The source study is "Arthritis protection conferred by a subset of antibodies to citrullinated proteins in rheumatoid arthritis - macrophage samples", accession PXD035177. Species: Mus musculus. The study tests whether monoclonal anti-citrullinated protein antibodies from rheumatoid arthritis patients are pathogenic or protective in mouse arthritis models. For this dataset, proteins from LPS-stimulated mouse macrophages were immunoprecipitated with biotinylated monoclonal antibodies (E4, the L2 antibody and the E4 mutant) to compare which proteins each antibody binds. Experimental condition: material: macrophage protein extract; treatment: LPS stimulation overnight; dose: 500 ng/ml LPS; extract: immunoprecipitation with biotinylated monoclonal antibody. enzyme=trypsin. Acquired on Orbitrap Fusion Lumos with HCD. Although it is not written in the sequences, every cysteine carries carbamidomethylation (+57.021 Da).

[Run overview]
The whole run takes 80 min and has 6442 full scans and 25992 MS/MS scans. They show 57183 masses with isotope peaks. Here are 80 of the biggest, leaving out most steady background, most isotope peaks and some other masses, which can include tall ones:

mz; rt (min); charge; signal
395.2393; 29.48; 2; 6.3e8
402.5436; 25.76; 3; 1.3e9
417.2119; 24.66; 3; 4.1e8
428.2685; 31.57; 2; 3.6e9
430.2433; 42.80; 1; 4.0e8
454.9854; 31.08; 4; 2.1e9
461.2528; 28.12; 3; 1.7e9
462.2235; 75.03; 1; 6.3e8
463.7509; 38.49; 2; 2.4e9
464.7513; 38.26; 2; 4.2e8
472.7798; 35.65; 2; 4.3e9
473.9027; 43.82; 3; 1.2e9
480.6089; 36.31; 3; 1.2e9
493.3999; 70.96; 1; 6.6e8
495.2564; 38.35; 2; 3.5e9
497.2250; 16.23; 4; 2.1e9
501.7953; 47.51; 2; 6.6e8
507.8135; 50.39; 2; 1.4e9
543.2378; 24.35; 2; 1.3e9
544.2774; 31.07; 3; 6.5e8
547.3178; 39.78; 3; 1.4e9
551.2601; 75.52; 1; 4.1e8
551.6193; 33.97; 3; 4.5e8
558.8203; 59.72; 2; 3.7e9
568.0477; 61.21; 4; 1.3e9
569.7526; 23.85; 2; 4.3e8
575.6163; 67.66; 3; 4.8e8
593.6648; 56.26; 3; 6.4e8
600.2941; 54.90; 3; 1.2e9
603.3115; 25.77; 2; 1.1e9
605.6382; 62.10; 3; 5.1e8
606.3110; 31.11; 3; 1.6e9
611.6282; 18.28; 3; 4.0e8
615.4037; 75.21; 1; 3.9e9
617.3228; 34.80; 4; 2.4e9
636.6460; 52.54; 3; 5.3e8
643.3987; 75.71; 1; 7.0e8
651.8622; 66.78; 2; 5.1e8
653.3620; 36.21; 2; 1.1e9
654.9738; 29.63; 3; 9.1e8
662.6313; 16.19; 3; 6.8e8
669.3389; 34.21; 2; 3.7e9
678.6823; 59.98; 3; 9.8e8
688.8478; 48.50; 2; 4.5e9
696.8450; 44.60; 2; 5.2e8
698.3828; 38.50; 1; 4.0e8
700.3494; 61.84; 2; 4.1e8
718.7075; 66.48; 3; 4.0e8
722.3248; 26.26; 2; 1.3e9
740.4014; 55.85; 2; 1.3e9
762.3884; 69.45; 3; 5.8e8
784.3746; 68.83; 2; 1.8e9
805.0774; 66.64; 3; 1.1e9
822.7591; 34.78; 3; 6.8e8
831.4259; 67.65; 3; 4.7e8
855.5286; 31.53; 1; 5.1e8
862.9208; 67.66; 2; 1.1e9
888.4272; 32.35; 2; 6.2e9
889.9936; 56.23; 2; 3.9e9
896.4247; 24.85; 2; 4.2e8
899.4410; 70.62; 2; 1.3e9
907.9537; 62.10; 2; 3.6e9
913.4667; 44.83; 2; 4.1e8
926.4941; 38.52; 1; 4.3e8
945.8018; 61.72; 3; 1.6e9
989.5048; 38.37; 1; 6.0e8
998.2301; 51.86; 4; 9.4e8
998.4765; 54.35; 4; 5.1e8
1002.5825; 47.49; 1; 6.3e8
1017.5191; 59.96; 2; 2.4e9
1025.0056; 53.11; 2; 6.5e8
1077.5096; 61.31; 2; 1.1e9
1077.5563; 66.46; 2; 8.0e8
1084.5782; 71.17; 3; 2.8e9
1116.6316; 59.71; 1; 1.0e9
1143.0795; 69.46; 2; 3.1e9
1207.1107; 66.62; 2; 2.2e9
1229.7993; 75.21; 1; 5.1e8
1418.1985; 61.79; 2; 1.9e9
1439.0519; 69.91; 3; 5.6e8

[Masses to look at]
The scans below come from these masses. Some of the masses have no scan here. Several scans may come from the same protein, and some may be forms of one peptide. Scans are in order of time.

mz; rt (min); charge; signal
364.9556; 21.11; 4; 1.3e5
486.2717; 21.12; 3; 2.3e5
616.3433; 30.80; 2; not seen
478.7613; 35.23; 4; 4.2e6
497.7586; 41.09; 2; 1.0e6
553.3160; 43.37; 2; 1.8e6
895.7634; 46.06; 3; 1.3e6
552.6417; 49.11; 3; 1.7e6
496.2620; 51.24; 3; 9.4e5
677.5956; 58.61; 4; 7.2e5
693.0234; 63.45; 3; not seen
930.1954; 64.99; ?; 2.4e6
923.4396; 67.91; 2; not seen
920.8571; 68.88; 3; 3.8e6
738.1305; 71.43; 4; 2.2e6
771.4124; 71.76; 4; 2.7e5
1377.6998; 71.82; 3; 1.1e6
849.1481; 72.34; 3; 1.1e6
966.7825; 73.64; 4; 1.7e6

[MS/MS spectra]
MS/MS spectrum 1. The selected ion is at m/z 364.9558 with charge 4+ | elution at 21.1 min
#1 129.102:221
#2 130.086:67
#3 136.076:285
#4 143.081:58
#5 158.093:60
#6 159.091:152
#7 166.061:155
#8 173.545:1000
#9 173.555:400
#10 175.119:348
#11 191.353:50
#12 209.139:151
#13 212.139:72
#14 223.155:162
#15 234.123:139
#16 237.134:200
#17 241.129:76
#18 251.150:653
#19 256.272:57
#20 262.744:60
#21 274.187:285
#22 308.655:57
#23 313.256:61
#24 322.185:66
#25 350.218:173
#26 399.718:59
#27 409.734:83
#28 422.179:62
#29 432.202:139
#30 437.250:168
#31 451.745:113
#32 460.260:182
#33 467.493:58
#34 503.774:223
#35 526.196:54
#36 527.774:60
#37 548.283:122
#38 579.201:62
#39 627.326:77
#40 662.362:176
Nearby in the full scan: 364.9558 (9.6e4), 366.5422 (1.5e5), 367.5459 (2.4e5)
Assignment: LHVTSTRPQYVR - confident, 99%
Identified fragments:
y1	175.119
y2	274.187
y3	437.250
y5	662.362
y6 2+	409.734
y7 2+	460.260
y8 2+	503.774
b2	251.150
b3	350.218
y1-NH3	158.093
y4-NH3	548.283
y7-NH3 2+	451.745
a2	223.155
internal-HV-CO	209.139
internal-HV	237.134
imm. Y	136.076

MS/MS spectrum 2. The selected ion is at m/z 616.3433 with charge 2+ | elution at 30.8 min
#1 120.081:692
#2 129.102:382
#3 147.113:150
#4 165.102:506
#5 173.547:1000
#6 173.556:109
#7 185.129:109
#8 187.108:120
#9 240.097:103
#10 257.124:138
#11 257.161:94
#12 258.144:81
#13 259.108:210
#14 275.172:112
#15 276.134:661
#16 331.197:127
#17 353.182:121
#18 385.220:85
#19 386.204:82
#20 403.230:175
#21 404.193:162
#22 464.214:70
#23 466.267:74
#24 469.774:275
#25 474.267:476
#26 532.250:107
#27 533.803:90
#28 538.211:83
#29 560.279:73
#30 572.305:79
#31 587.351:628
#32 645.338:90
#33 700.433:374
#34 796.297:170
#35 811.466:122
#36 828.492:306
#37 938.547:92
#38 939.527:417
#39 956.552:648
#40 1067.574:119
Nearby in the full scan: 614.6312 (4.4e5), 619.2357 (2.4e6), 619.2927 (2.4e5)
Assignment: FQQQILAQQK - confident, 99%
Identified fragments:
y1	147.113
y2	275.172
y3	403.230
y4	474.267
y5	587.351
y6	700.433
y7	828.492
y8	956.552
b2	276.134
b3	404.193
b4	532.250
b5	645.338
y1-H2O	129.102
y2-H2O	257.161
y2-NH3	258.144
y3-H2O	385.220
y3-NH3	386.204
y7-NH3	811.466
y8-NH3	939.527
b2-NH3	259.108
internal-LA	185.129
internal-QQ	257.124
imm. F	120.081

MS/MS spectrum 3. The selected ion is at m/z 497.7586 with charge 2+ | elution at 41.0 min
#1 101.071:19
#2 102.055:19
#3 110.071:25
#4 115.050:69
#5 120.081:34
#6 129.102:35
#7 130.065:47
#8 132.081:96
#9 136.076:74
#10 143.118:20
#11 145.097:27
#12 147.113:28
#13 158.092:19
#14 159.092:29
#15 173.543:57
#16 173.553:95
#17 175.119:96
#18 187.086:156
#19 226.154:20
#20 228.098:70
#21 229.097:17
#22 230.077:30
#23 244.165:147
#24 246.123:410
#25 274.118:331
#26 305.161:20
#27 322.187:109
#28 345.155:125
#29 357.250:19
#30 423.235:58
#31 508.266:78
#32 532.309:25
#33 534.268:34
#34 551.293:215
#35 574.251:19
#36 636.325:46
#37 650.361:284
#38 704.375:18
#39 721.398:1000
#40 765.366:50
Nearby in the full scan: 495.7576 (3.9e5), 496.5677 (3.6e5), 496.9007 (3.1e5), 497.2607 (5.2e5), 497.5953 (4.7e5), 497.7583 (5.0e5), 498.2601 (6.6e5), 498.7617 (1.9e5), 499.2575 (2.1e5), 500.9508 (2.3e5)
Assignment: SWAVQTFR - confident, 99%
Identified fragments:
y1	175.119
y2	322.187
y3	423.235
y4	551.293
y5	650.361
y6	721.398
b2	274.118
b3	345.155
y1-NH3	158.092
y2-NH3	305.161
y4-NH3	534.268
y6-NH3	704.375
a2	246.123
imm. Q	101.071
imm. F	120.081
imm. W	159.092

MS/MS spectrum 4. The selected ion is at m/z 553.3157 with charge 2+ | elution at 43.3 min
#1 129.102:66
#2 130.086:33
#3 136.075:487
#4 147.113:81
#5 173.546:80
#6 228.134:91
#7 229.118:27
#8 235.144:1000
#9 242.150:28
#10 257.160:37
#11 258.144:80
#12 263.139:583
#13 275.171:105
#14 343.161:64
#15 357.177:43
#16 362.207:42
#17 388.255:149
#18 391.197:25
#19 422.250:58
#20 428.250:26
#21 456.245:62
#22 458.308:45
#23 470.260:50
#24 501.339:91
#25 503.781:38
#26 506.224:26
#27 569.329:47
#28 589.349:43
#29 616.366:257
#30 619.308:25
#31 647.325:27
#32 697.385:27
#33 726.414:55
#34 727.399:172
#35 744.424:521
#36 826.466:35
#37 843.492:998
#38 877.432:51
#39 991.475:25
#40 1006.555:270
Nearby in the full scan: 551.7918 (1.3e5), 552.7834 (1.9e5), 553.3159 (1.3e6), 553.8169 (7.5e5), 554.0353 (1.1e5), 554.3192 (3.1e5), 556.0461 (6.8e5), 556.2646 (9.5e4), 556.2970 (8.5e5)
Assignment: VYVQDILQK - confident, 99%
Identified fragments:
y1	147.113
y2	275.171
y3	388.255
y4	501.339
y5	616.366
y6	744.424
y7	843.492
y7 2+	422.250
y8	1006.555
y8 2+	503.781
b2	263.139
b3	362.207
y1-H2O	129.102
y1-NH3	130.086
y2-H2O	257.160
y2-NH3	258.144
y6-H2O	726.414
y6-NH3	727.399
y7-NH3	826.466
a2	235.144
internal-VQ	228.134
internal-DI	229.118
internal-LQ	242.150
internal-VQD	343.161
internal-QDI	357.177
internal-YVQ	391.197
internal-VQDI	456.245
internal-QDIL	470.260
internal-YVQD	506.224
imm. Y	136.075

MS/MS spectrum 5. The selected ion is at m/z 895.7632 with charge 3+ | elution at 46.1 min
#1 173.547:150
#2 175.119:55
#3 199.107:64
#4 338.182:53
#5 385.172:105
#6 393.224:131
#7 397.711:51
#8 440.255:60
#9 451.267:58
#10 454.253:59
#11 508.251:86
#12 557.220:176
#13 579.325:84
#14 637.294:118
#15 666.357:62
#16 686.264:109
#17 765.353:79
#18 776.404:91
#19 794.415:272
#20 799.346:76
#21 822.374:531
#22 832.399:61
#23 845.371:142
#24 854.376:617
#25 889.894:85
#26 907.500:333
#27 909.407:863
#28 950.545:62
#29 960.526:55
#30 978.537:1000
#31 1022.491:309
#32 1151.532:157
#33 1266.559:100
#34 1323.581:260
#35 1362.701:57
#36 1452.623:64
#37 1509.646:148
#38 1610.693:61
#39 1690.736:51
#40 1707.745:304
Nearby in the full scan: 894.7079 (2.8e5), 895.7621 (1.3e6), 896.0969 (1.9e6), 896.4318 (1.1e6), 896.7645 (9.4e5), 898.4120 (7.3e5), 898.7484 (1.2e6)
Assignment: LSHLGASQLAPTGEGDELSGQEDAFR - confident, 99%
Identified fragments:
y1	175.119
y3	393.224
y4	508.251
y5	637.294
y6	765.353
y7	822.374
y8	909.407
y9	1022.491
y10	1151.532
y11	1266.559
y12	1323.581
y13	1452.623
y14	1509.646
y15	1610.693
y16	1707.745
y16 2+	854.376
y17 2+	889.894
b3	338.182
b4	451.267
b6	579.325
b7	666.357
b8	794.415
b8 2+	397.711
b9	907.500
b9 2+	454.253
b10	978.537
b14	1362.701
b17 2+	832.399
y16-H2O 2+	845.371
b8-H2O	776.404
b10-H2O	960.526
a10	950.545
internal-PT	199.107
internal-PTGE	385.172
internal-PTGEGD	557.220

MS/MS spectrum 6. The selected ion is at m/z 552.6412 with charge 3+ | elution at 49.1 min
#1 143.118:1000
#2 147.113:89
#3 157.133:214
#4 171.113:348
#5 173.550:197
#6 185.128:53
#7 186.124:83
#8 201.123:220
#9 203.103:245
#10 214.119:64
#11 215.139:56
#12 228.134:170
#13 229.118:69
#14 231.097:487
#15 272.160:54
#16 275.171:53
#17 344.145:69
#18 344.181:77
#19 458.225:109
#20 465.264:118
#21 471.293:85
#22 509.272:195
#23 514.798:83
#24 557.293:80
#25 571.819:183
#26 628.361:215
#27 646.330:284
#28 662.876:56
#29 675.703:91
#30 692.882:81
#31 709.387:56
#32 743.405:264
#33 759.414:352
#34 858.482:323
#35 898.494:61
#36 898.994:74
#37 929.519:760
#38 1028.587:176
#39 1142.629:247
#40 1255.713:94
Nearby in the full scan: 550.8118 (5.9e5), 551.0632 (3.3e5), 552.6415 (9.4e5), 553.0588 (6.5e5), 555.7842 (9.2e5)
Assignment: AVTEINVAVLHSFQK - confident, 99%
Identified fragments:
y1	147.113
y2	275.171
y4	509.272
y5	646.330
y6	759.414
y7	858.482
y8	929.519
y8 2+	465.264
y9	1028.587
y9 2+	514.798
y10	1142.629
y10 2+	571.819
y11	1255.713
y11 2+	628.361
y12 2+	692.882
y13 2+	743.405
b2	171.113
b3	272.160
b7-H2O	709.387
a2	143.118
internal-NV-CO	186.124
internal-VT	201.123
internal-TE-CO	203.103
internal-NV	214.119
internal-IN	228.134
internal-TE	231.097
internal-TEI	344.181
internal-TEIN	458.225

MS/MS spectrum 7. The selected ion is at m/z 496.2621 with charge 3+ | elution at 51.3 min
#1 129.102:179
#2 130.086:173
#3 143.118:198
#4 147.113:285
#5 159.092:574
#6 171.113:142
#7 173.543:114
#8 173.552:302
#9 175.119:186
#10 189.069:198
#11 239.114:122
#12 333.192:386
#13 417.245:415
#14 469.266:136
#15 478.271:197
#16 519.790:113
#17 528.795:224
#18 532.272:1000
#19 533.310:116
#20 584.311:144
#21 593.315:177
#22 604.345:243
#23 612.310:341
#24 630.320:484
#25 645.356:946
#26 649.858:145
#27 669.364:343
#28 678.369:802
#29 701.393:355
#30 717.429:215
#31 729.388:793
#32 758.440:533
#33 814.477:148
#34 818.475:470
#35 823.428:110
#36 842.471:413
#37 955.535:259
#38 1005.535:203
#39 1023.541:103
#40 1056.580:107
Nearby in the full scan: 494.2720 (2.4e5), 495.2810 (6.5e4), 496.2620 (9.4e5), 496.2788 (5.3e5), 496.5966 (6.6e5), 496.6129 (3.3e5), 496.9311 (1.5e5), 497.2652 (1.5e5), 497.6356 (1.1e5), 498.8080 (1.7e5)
Assignment: MGLETHTLASLWK - confident, 99%
Identified fragments:
y1	147.113
y2	333.192
y4	533.310
y5	604.345
y6	717.429
y7	818.475
y8	955.535
y8 2+	478.271
y9	1056.580
y9 2+	528.795
y10 2+	593.315
y11 2+	649.858
y12 2+	678.369
b2	189.069
y1-H2O	129.102
y1-NH3	130.086
y8-H2O 2+	469.266
y9-H2O 2+	519.790
y10-H2O 2+	584.311
y12-H2O 2+	669.364
internal-GL-CO	143.118
internal-GL	171.113
internal-TH	239.114
imm. W	159.092

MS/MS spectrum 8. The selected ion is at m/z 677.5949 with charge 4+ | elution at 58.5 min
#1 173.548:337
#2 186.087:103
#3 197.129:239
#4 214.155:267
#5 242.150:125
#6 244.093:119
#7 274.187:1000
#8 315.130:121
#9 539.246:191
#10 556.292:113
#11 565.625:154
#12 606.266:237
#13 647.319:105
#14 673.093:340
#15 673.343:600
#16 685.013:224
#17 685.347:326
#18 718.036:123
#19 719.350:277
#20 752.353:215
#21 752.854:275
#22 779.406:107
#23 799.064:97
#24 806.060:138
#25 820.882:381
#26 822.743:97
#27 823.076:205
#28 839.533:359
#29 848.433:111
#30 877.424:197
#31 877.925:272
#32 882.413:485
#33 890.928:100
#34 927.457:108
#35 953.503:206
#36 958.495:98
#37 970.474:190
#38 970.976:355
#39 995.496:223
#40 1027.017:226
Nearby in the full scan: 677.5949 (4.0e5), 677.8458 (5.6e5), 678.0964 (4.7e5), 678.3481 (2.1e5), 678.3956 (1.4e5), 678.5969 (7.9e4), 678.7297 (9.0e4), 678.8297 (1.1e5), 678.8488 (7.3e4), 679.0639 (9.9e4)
Assignment: QLANEVLSVLHGEQGHLYICGDVR - confident, 99%
Identified fragments:
y2	274.187
y5	606.266
y6	719.350
y7	882.413
y8	995.496
y13 2+	752.353
y14 2+	820.882
y15 2+	877.424
y17 2+	970.474
y17 3+	647.319
y18 2+	1027.017
y18 3+	685.013
y19 3+	718.036
y21 3+	799.064
y22 3+	822.743
b2	242.150
b5-NH3	539.246
b15-H2O 2+	779.406
b16-NH3 2+	848.433
a2	214.155
precursor-H2O 4+	673.093
precursor-NH3 4+	673.343
internal-AN	186.087
internal-NE	244.093
internal-ANE	315.130
y18 3+ 13C	685.347
y13 2+ 13C	752.854
y22 3+ 13C	823.076
y15 2+ 13C	877.925
y17 2+ 13C	970.976

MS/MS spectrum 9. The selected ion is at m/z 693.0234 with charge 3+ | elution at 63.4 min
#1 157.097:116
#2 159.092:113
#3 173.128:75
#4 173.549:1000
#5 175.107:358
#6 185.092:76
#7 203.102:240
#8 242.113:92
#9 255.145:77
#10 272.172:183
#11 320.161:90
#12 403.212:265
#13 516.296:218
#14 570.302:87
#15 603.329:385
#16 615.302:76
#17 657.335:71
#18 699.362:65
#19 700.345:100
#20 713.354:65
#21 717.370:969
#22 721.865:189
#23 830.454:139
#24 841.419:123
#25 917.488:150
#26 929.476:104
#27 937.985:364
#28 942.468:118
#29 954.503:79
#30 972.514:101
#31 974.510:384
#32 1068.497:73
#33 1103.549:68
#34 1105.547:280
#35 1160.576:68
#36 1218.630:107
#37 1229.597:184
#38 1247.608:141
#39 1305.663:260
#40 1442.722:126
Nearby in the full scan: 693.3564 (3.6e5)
Assignment: TTGYVIHSLMGSINSIMPR - confident, 99%
Identified fragments:
y2	272.172
y3	403.212
y4	516.296
y5	603.329
y6	717.370
y7	830.454
y8	917.488
y9	974.510
y10	1105.547
y11	1218.630
y12	1305.663
y13	1442.722
y13 2+	721.865
y17 2+	937.985
b2	203.102
b9	972.514
b10	1103.549
b11	1160.576
b12	1247.608
y2-NH3	255.145
y6-H2O	699.362
y6-NH3	700.345
y13-NH3 2+	713.354
y17-NH3 2+	929.476
b2-H2O	185.092
b3-H2O	242.113
b8-H2O	841.419
b9-H2O	954.503
b12-H2O	1229.597
b12-H2O 2+	615.302
a2	175.107
internal-GYV	320.161

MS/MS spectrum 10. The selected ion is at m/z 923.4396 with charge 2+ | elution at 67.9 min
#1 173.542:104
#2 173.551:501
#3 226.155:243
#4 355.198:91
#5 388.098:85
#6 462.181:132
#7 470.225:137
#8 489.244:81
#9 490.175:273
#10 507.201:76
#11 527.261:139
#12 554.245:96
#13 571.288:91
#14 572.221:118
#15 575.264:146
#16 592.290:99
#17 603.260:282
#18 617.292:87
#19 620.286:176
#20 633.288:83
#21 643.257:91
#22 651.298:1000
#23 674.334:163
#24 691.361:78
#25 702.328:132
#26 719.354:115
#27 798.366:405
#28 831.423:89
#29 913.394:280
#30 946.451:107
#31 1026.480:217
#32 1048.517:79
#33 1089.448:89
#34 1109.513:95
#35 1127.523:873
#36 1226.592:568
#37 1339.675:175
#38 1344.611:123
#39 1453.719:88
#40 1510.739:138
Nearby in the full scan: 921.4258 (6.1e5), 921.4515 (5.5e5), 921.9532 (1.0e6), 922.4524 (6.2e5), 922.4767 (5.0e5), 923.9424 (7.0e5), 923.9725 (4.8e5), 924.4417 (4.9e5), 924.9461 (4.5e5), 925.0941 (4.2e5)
Assignment: MGFGNLVTLDFPKEDY - confident, 99%
Identified fragments:
y4	554.245
y5	651.298
y6	798.366
y7	913.394
y8	1026.480
y9	1127.523
y10	1226.592
y11	1339.675
y12	1453.719
y13	1510.739
b5	507.201
b6	620.286
b7	719.354
b10	1048.517
y5-H2O	633.288
y9-H2O	1109.513
b5-NH3	490.175
b6-NH3	603.260
b7-NH3	702.328
a6	592.290
a7	691.361
internal-PK	226.155
internal-PKE	355.198
internal-PKED	470.225

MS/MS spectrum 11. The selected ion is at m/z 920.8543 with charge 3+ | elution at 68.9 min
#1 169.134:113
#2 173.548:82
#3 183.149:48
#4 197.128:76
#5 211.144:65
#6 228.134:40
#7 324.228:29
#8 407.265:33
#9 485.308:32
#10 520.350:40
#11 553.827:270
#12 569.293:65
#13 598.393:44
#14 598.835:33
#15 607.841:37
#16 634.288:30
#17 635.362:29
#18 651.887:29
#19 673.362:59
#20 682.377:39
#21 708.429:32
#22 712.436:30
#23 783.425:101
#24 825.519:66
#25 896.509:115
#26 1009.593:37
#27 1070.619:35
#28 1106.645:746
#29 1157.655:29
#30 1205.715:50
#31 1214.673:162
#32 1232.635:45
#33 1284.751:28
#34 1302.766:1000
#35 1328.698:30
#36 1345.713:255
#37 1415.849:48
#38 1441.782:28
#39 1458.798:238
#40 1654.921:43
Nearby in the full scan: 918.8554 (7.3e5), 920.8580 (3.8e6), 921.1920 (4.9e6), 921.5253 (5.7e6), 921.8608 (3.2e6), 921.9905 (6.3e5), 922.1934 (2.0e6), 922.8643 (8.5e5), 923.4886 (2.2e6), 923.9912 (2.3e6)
Assignment: SKGVILNISSASGMLPVPLLTIYSATK - confident, 99%
Identified fragments:
y5	569.293
y6	682.377
y7	783.425
y8	896.509
y9	1009.593
y10	1106.645
y10 2+	553.827
y11	1205.715
y12	1302.766
y12 2+	651.887
y13	1415.849
y13 2+	708.429
b5	485.308
b6	598.393
b7	712.436
b8	825.519
b11	1070.619
b12	1157.655
b13	1214.673
b13 2+	607.841
b14	1345.713
b14 2+	673.362
b15	1458.798
b17	1654.921
y12-H2O	1284.751
b13-H2O 2+	598.835
b14-NH3	1328.698
b15-NH3	1441.782
internal-PV-CO	169.134
internal-LP-CO	183.149
internal-PV	197.128
internal-LP	211.144
internal-LN	228.134
internal-PLL	324.228
internal-LPVP	407.265
internal-PVPLL	520.350

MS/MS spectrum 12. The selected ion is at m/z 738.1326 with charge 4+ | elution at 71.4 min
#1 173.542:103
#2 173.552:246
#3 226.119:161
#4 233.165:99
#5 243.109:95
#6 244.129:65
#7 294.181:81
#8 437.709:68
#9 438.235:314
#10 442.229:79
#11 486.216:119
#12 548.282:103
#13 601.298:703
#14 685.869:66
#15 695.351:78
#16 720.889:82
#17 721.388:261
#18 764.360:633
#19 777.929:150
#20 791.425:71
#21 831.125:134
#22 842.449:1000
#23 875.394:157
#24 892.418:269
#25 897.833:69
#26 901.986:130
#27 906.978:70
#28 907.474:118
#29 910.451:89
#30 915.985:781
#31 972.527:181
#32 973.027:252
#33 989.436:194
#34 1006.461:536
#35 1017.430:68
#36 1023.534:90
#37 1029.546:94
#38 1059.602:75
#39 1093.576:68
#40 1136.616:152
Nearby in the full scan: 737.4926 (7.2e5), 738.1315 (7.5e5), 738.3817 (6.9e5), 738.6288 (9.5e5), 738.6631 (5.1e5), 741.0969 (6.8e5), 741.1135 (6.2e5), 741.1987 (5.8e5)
Assignment: DKPTPLEELLPHAIEFINQYYGSFK - confident, 98%
Identified fragments:
y2	294.181
y4	438.235
y5	601.298
y6	764.360
y7	892.418
y8	1006.461
b2	244.129
b4	442.229
b8	910.451
b9	1023.534
b10	1136.616
b12 2+	685.869
b13 2+	721.388
b14 2+	777.929
b15 2+	842.449
b16 2+	915.985
b17 2+	972.527
b18 2+	1029.546
b19 2+	1093.576
y7-NH3	875.394
y7-H2O 2+	437.709
y8-NH3	989.436
b2-H2O	226.119
b16-H2O 2+	906.978
b16-NH3 2+	907.474
internal-NQ	243.109
internal-PHAIE	548.282
internal-PHAIEF	695.351
b17 2+ 13C	973.027

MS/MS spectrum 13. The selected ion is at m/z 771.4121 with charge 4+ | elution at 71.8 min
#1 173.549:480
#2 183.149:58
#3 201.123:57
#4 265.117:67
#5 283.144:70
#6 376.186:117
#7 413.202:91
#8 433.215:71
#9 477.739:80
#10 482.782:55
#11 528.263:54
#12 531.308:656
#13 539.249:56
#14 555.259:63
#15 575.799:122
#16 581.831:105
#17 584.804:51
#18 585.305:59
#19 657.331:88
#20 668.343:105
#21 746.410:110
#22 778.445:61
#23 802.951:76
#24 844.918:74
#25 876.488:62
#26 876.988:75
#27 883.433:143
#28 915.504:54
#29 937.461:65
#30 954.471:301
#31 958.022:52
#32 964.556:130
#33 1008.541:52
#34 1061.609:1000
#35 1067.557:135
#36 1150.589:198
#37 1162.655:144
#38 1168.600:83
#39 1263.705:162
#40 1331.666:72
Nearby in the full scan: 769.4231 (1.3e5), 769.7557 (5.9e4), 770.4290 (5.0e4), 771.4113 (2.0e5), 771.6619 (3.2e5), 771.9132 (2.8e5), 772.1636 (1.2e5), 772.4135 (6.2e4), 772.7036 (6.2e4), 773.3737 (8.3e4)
Assignment: LPPCSLSQALTYFLDITTPPTQLQLHK - probable, 95%
Identified fragments:
y8	964.556
y8 2+	482.782
y9	1061.609
y9 2+	531.308
y10	1162.655
y10 2+	581.831
y11	1263.705
y13 2+	746.410
y14 2+	802.951
y15 2+	876.488
y16 2+	958.022
y17 2+	1008.541
b5	555.259
b6	668.343
b8	883.433
b9	954.471
b10	1067.557
b11	1168.600
b12	1331.666
b11-H2O	1150.589
a2	183.149
internal-SL	201.123
internal-TY	265.117
internal-FLD	376.186
internal-YFLD	539.249
y15 2+ 13C	876.988

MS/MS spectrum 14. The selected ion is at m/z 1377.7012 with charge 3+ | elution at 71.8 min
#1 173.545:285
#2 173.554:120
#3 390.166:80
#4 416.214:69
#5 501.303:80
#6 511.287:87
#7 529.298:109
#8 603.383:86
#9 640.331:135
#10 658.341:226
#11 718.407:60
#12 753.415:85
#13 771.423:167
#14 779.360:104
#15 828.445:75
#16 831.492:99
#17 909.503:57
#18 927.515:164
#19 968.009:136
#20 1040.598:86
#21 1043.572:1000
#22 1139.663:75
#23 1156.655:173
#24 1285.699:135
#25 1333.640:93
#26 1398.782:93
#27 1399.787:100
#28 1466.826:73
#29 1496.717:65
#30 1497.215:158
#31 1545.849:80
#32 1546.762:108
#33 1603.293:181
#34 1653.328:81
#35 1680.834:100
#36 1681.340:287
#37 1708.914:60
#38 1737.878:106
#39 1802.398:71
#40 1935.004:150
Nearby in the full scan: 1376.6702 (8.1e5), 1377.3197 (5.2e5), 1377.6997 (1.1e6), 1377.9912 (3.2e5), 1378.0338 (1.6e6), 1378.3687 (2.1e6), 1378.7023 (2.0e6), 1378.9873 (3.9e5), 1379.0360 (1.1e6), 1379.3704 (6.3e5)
Assignment: TGLSGLEIGVLVNNVGMSYEYPEYFLEIPDLDNTIKK - confident, 99%
Identified fragments:
y5	603.383
y6	718.407
y7	831.492
y9	1043.572
y10	1156.655
y11	1285.699
y12	1398.782
y13	1545.849
y14	1708.914
y16	1935.004
y16 2+	968.009
y25 2+	1496.717
y29 2+	1680.834
b5	416.214
b6	529.298
b7	658.341
b8	771.423
b9	828.445
b10	927.515
b11	1040.598
b12	1139.663
b15	1466.826
b6-H2O	511.287
b7-H2O	640.331
b8-H2O	753.415
b10-H2O	909.503
a6	501.303
internal-EYP	390.166
internal-PEYFLE	779.360
y12 13C	1399.787
y25 2+ 13C	1497.215
y29 2+ 13C	1681.340

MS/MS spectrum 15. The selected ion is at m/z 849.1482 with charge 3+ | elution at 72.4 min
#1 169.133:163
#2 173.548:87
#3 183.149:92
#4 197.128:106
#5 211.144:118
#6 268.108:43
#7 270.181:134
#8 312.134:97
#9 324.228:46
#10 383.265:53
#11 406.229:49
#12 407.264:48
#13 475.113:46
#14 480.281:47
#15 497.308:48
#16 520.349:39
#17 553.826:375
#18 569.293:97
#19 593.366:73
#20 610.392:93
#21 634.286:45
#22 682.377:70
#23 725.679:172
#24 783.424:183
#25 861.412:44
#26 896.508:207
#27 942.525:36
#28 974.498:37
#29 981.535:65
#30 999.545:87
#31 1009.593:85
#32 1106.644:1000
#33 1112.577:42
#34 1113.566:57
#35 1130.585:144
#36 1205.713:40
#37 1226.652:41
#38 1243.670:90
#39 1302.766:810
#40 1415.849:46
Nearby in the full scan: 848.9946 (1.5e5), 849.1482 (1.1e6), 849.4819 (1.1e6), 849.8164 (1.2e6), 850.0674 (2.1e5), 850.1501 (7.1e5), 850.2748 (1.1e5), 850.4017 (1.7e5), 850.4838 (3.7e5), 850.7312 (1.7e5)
Against scan 11, this peptide measures about 215.12 Da lighter. The peaks in common include that scan's y7, y8, y9, y10, y10 2+, y11, y12 and y13. Shifted by that mass: scan 11's b6 to 383.265 (b4 here), b7 to 497.308 (b5 here), b8 to 610.392 (b6 here), b12 to 942.525 (b10 here), b13 to 999.545 (b11 here).
Assignment: GVILNISSASGMLPVPLLTIYSATK - confident, 99%
Identified fragments:
y4	406.229
y5	569.293
y6	682.377
y7	783.424
y8	896.508
y9	1009.593
y10	1106.644
y10 2+	553.826
y11	1205.713
y12	1302.766
y13	1415.849
b3	270.181
b4	383.265
b5	497.308
b6	610.392
b10	942.525
b11	999.545
b12	1130.585
b13	1243.670
b5-NH3	480.281
b6-NH3	593.366
b11-H2O	981.535
b12-H2O	1112.577
b12-NH3	1113.566
b13-NH3	1226.652
internal-PV-CO	169.133
internal-LP-CO	183.149
internal-PV	197.128
internal-LP	211.144
internal-PLL	324.228
internal-LPVP	407.264
internal-PVPLL	520.349

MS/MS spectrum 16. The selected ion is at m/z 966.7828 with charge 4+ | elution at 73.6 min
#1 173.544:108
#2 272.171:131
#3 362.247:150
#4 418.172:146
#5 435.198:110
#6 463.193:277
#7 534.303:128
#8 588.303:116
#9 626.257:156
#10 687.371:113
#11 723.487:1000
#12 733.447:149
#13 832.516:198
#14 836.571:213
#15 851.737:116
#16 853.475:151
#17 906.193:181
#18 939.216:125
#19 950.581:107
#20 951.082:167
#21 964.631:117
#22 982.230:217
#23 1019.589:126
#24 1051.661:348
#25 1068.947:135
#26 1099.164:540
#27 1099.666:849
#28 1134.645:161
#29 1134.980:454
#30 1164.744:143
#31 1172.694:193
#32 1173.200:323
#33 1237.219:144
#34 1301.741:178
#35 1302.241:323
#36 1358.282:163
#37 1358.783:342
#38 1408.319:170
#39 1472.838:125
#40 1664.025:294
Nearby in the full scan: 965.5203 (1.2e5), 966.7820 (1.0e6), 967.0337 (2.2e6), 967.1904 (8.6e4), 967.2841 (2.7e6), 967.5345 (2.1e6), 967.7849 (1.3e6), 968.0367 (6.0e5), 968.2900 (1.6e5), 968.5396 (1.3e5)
Assignment: FSNNPTFLEVLEEFPSLHVPAAFLLSQLPILKPR - probable, 90%
Identified fragments:
y2	272.171
y6	723.487
y6 2+	362.247
y7	836.571
y8	964.631
y9	1051.661
y10	1164.744
y15	1664.025
y15 2+	832.516
y17 2+	950.581
y20 2+	1099.164
y21 2+	1172.694
y22 2+	1237.219
y23 2+	1301.741
y24 2+	1358.282
y27 3+	1019.589
y30 3+	1134.645
b4	463.193
a4	435.198
internal-PSLHV	534.303
internal-PTFLE	588.303
internal-PTFLEV	687.371
y17 2+ 13C	951.082
y20 2+ 13C	1099.666
y30 3+ 13C	1134.980
y21 2+ 13C	1173.200
y23 2+ 13C	1302.241
y24 2+ 13C	1358.783

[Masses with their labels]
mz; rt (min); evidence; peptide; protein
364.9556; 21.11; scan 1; LHVTSTRPQYVR; Nos2
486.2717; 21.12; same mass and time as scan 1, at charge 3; LHVTSTRPQYVR; Nos2
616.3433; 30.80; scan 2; FQQQILAQQK; Taok3
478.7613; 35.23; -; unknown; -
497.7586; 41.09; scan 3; SWAVQTFR; Nos2
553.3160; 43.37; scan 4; VYVQDILQK; Nos2
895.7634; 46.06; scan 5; LSHLGASQLAPTGEGDELSGQEDAFR; Nos2
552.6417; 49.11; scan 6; AVTEINVAVLHSFQK; Nos2
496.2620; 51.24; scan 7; MGLETHTLASLWK; Nos2
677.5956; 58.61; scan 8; QLANEVLSVLHGEQGHLYICGDVR; Nos2
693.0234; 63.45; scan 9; TTGYVIHSLMGSINSIMPR; Hsd17b12
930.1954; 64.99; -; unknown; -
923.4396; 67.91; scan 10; MGFGNLVTLDFPKEDY; Taok3
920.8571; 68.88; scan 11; SKGVILNISSASGMLPVPLLTIYSATK; Hsd17b12
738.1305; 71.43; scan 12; DKPTPLEELLPHAIEFINQYYGSFK; Nos2
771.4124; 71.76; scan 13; LPPCSLSQALTYFLDITTPPTQLQLHK; Nos2
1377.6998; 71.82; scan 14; TGLSGLEIGVLVNNVGMSYEYPEYFLEIPDLDNTIKK; Hsd17b12
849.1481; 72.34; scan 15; GVILNISSASGMLPVPLLTIYSATK; Hsd17b12
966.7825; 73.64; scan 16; FSNNPTFLEVLEEFPSLHVPAAFLLSQLPILKPR; Nos2

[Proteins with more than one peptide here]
- Scans 1, 3, 4, 5, 6, 7, 8, 12, 13 and 16: 10 peptides of Nitric oxide synthase, inducible (Nos2, P29477). These scans cover residues 69-80, 125-149, 393-405, 408-422, 639-672, 813-839, 867-900 and 1048-1080 of its 1144 residues.
- Scans 2 and 10: 2 peptides of Serine/threonine-protein kinase TAO3 (Taok3, Q8BYC6). These scans cover residues 533-542 and 882-897 of its 898 residues.
- Scans 9, 11, 14 and 15: 4 peptides of Very-long-chain 3-oxoacyl-CoA reductase (Hsd17b12, O70503). These scans cover residues 120-156, 180-206 and 269-287 of its 312 residues.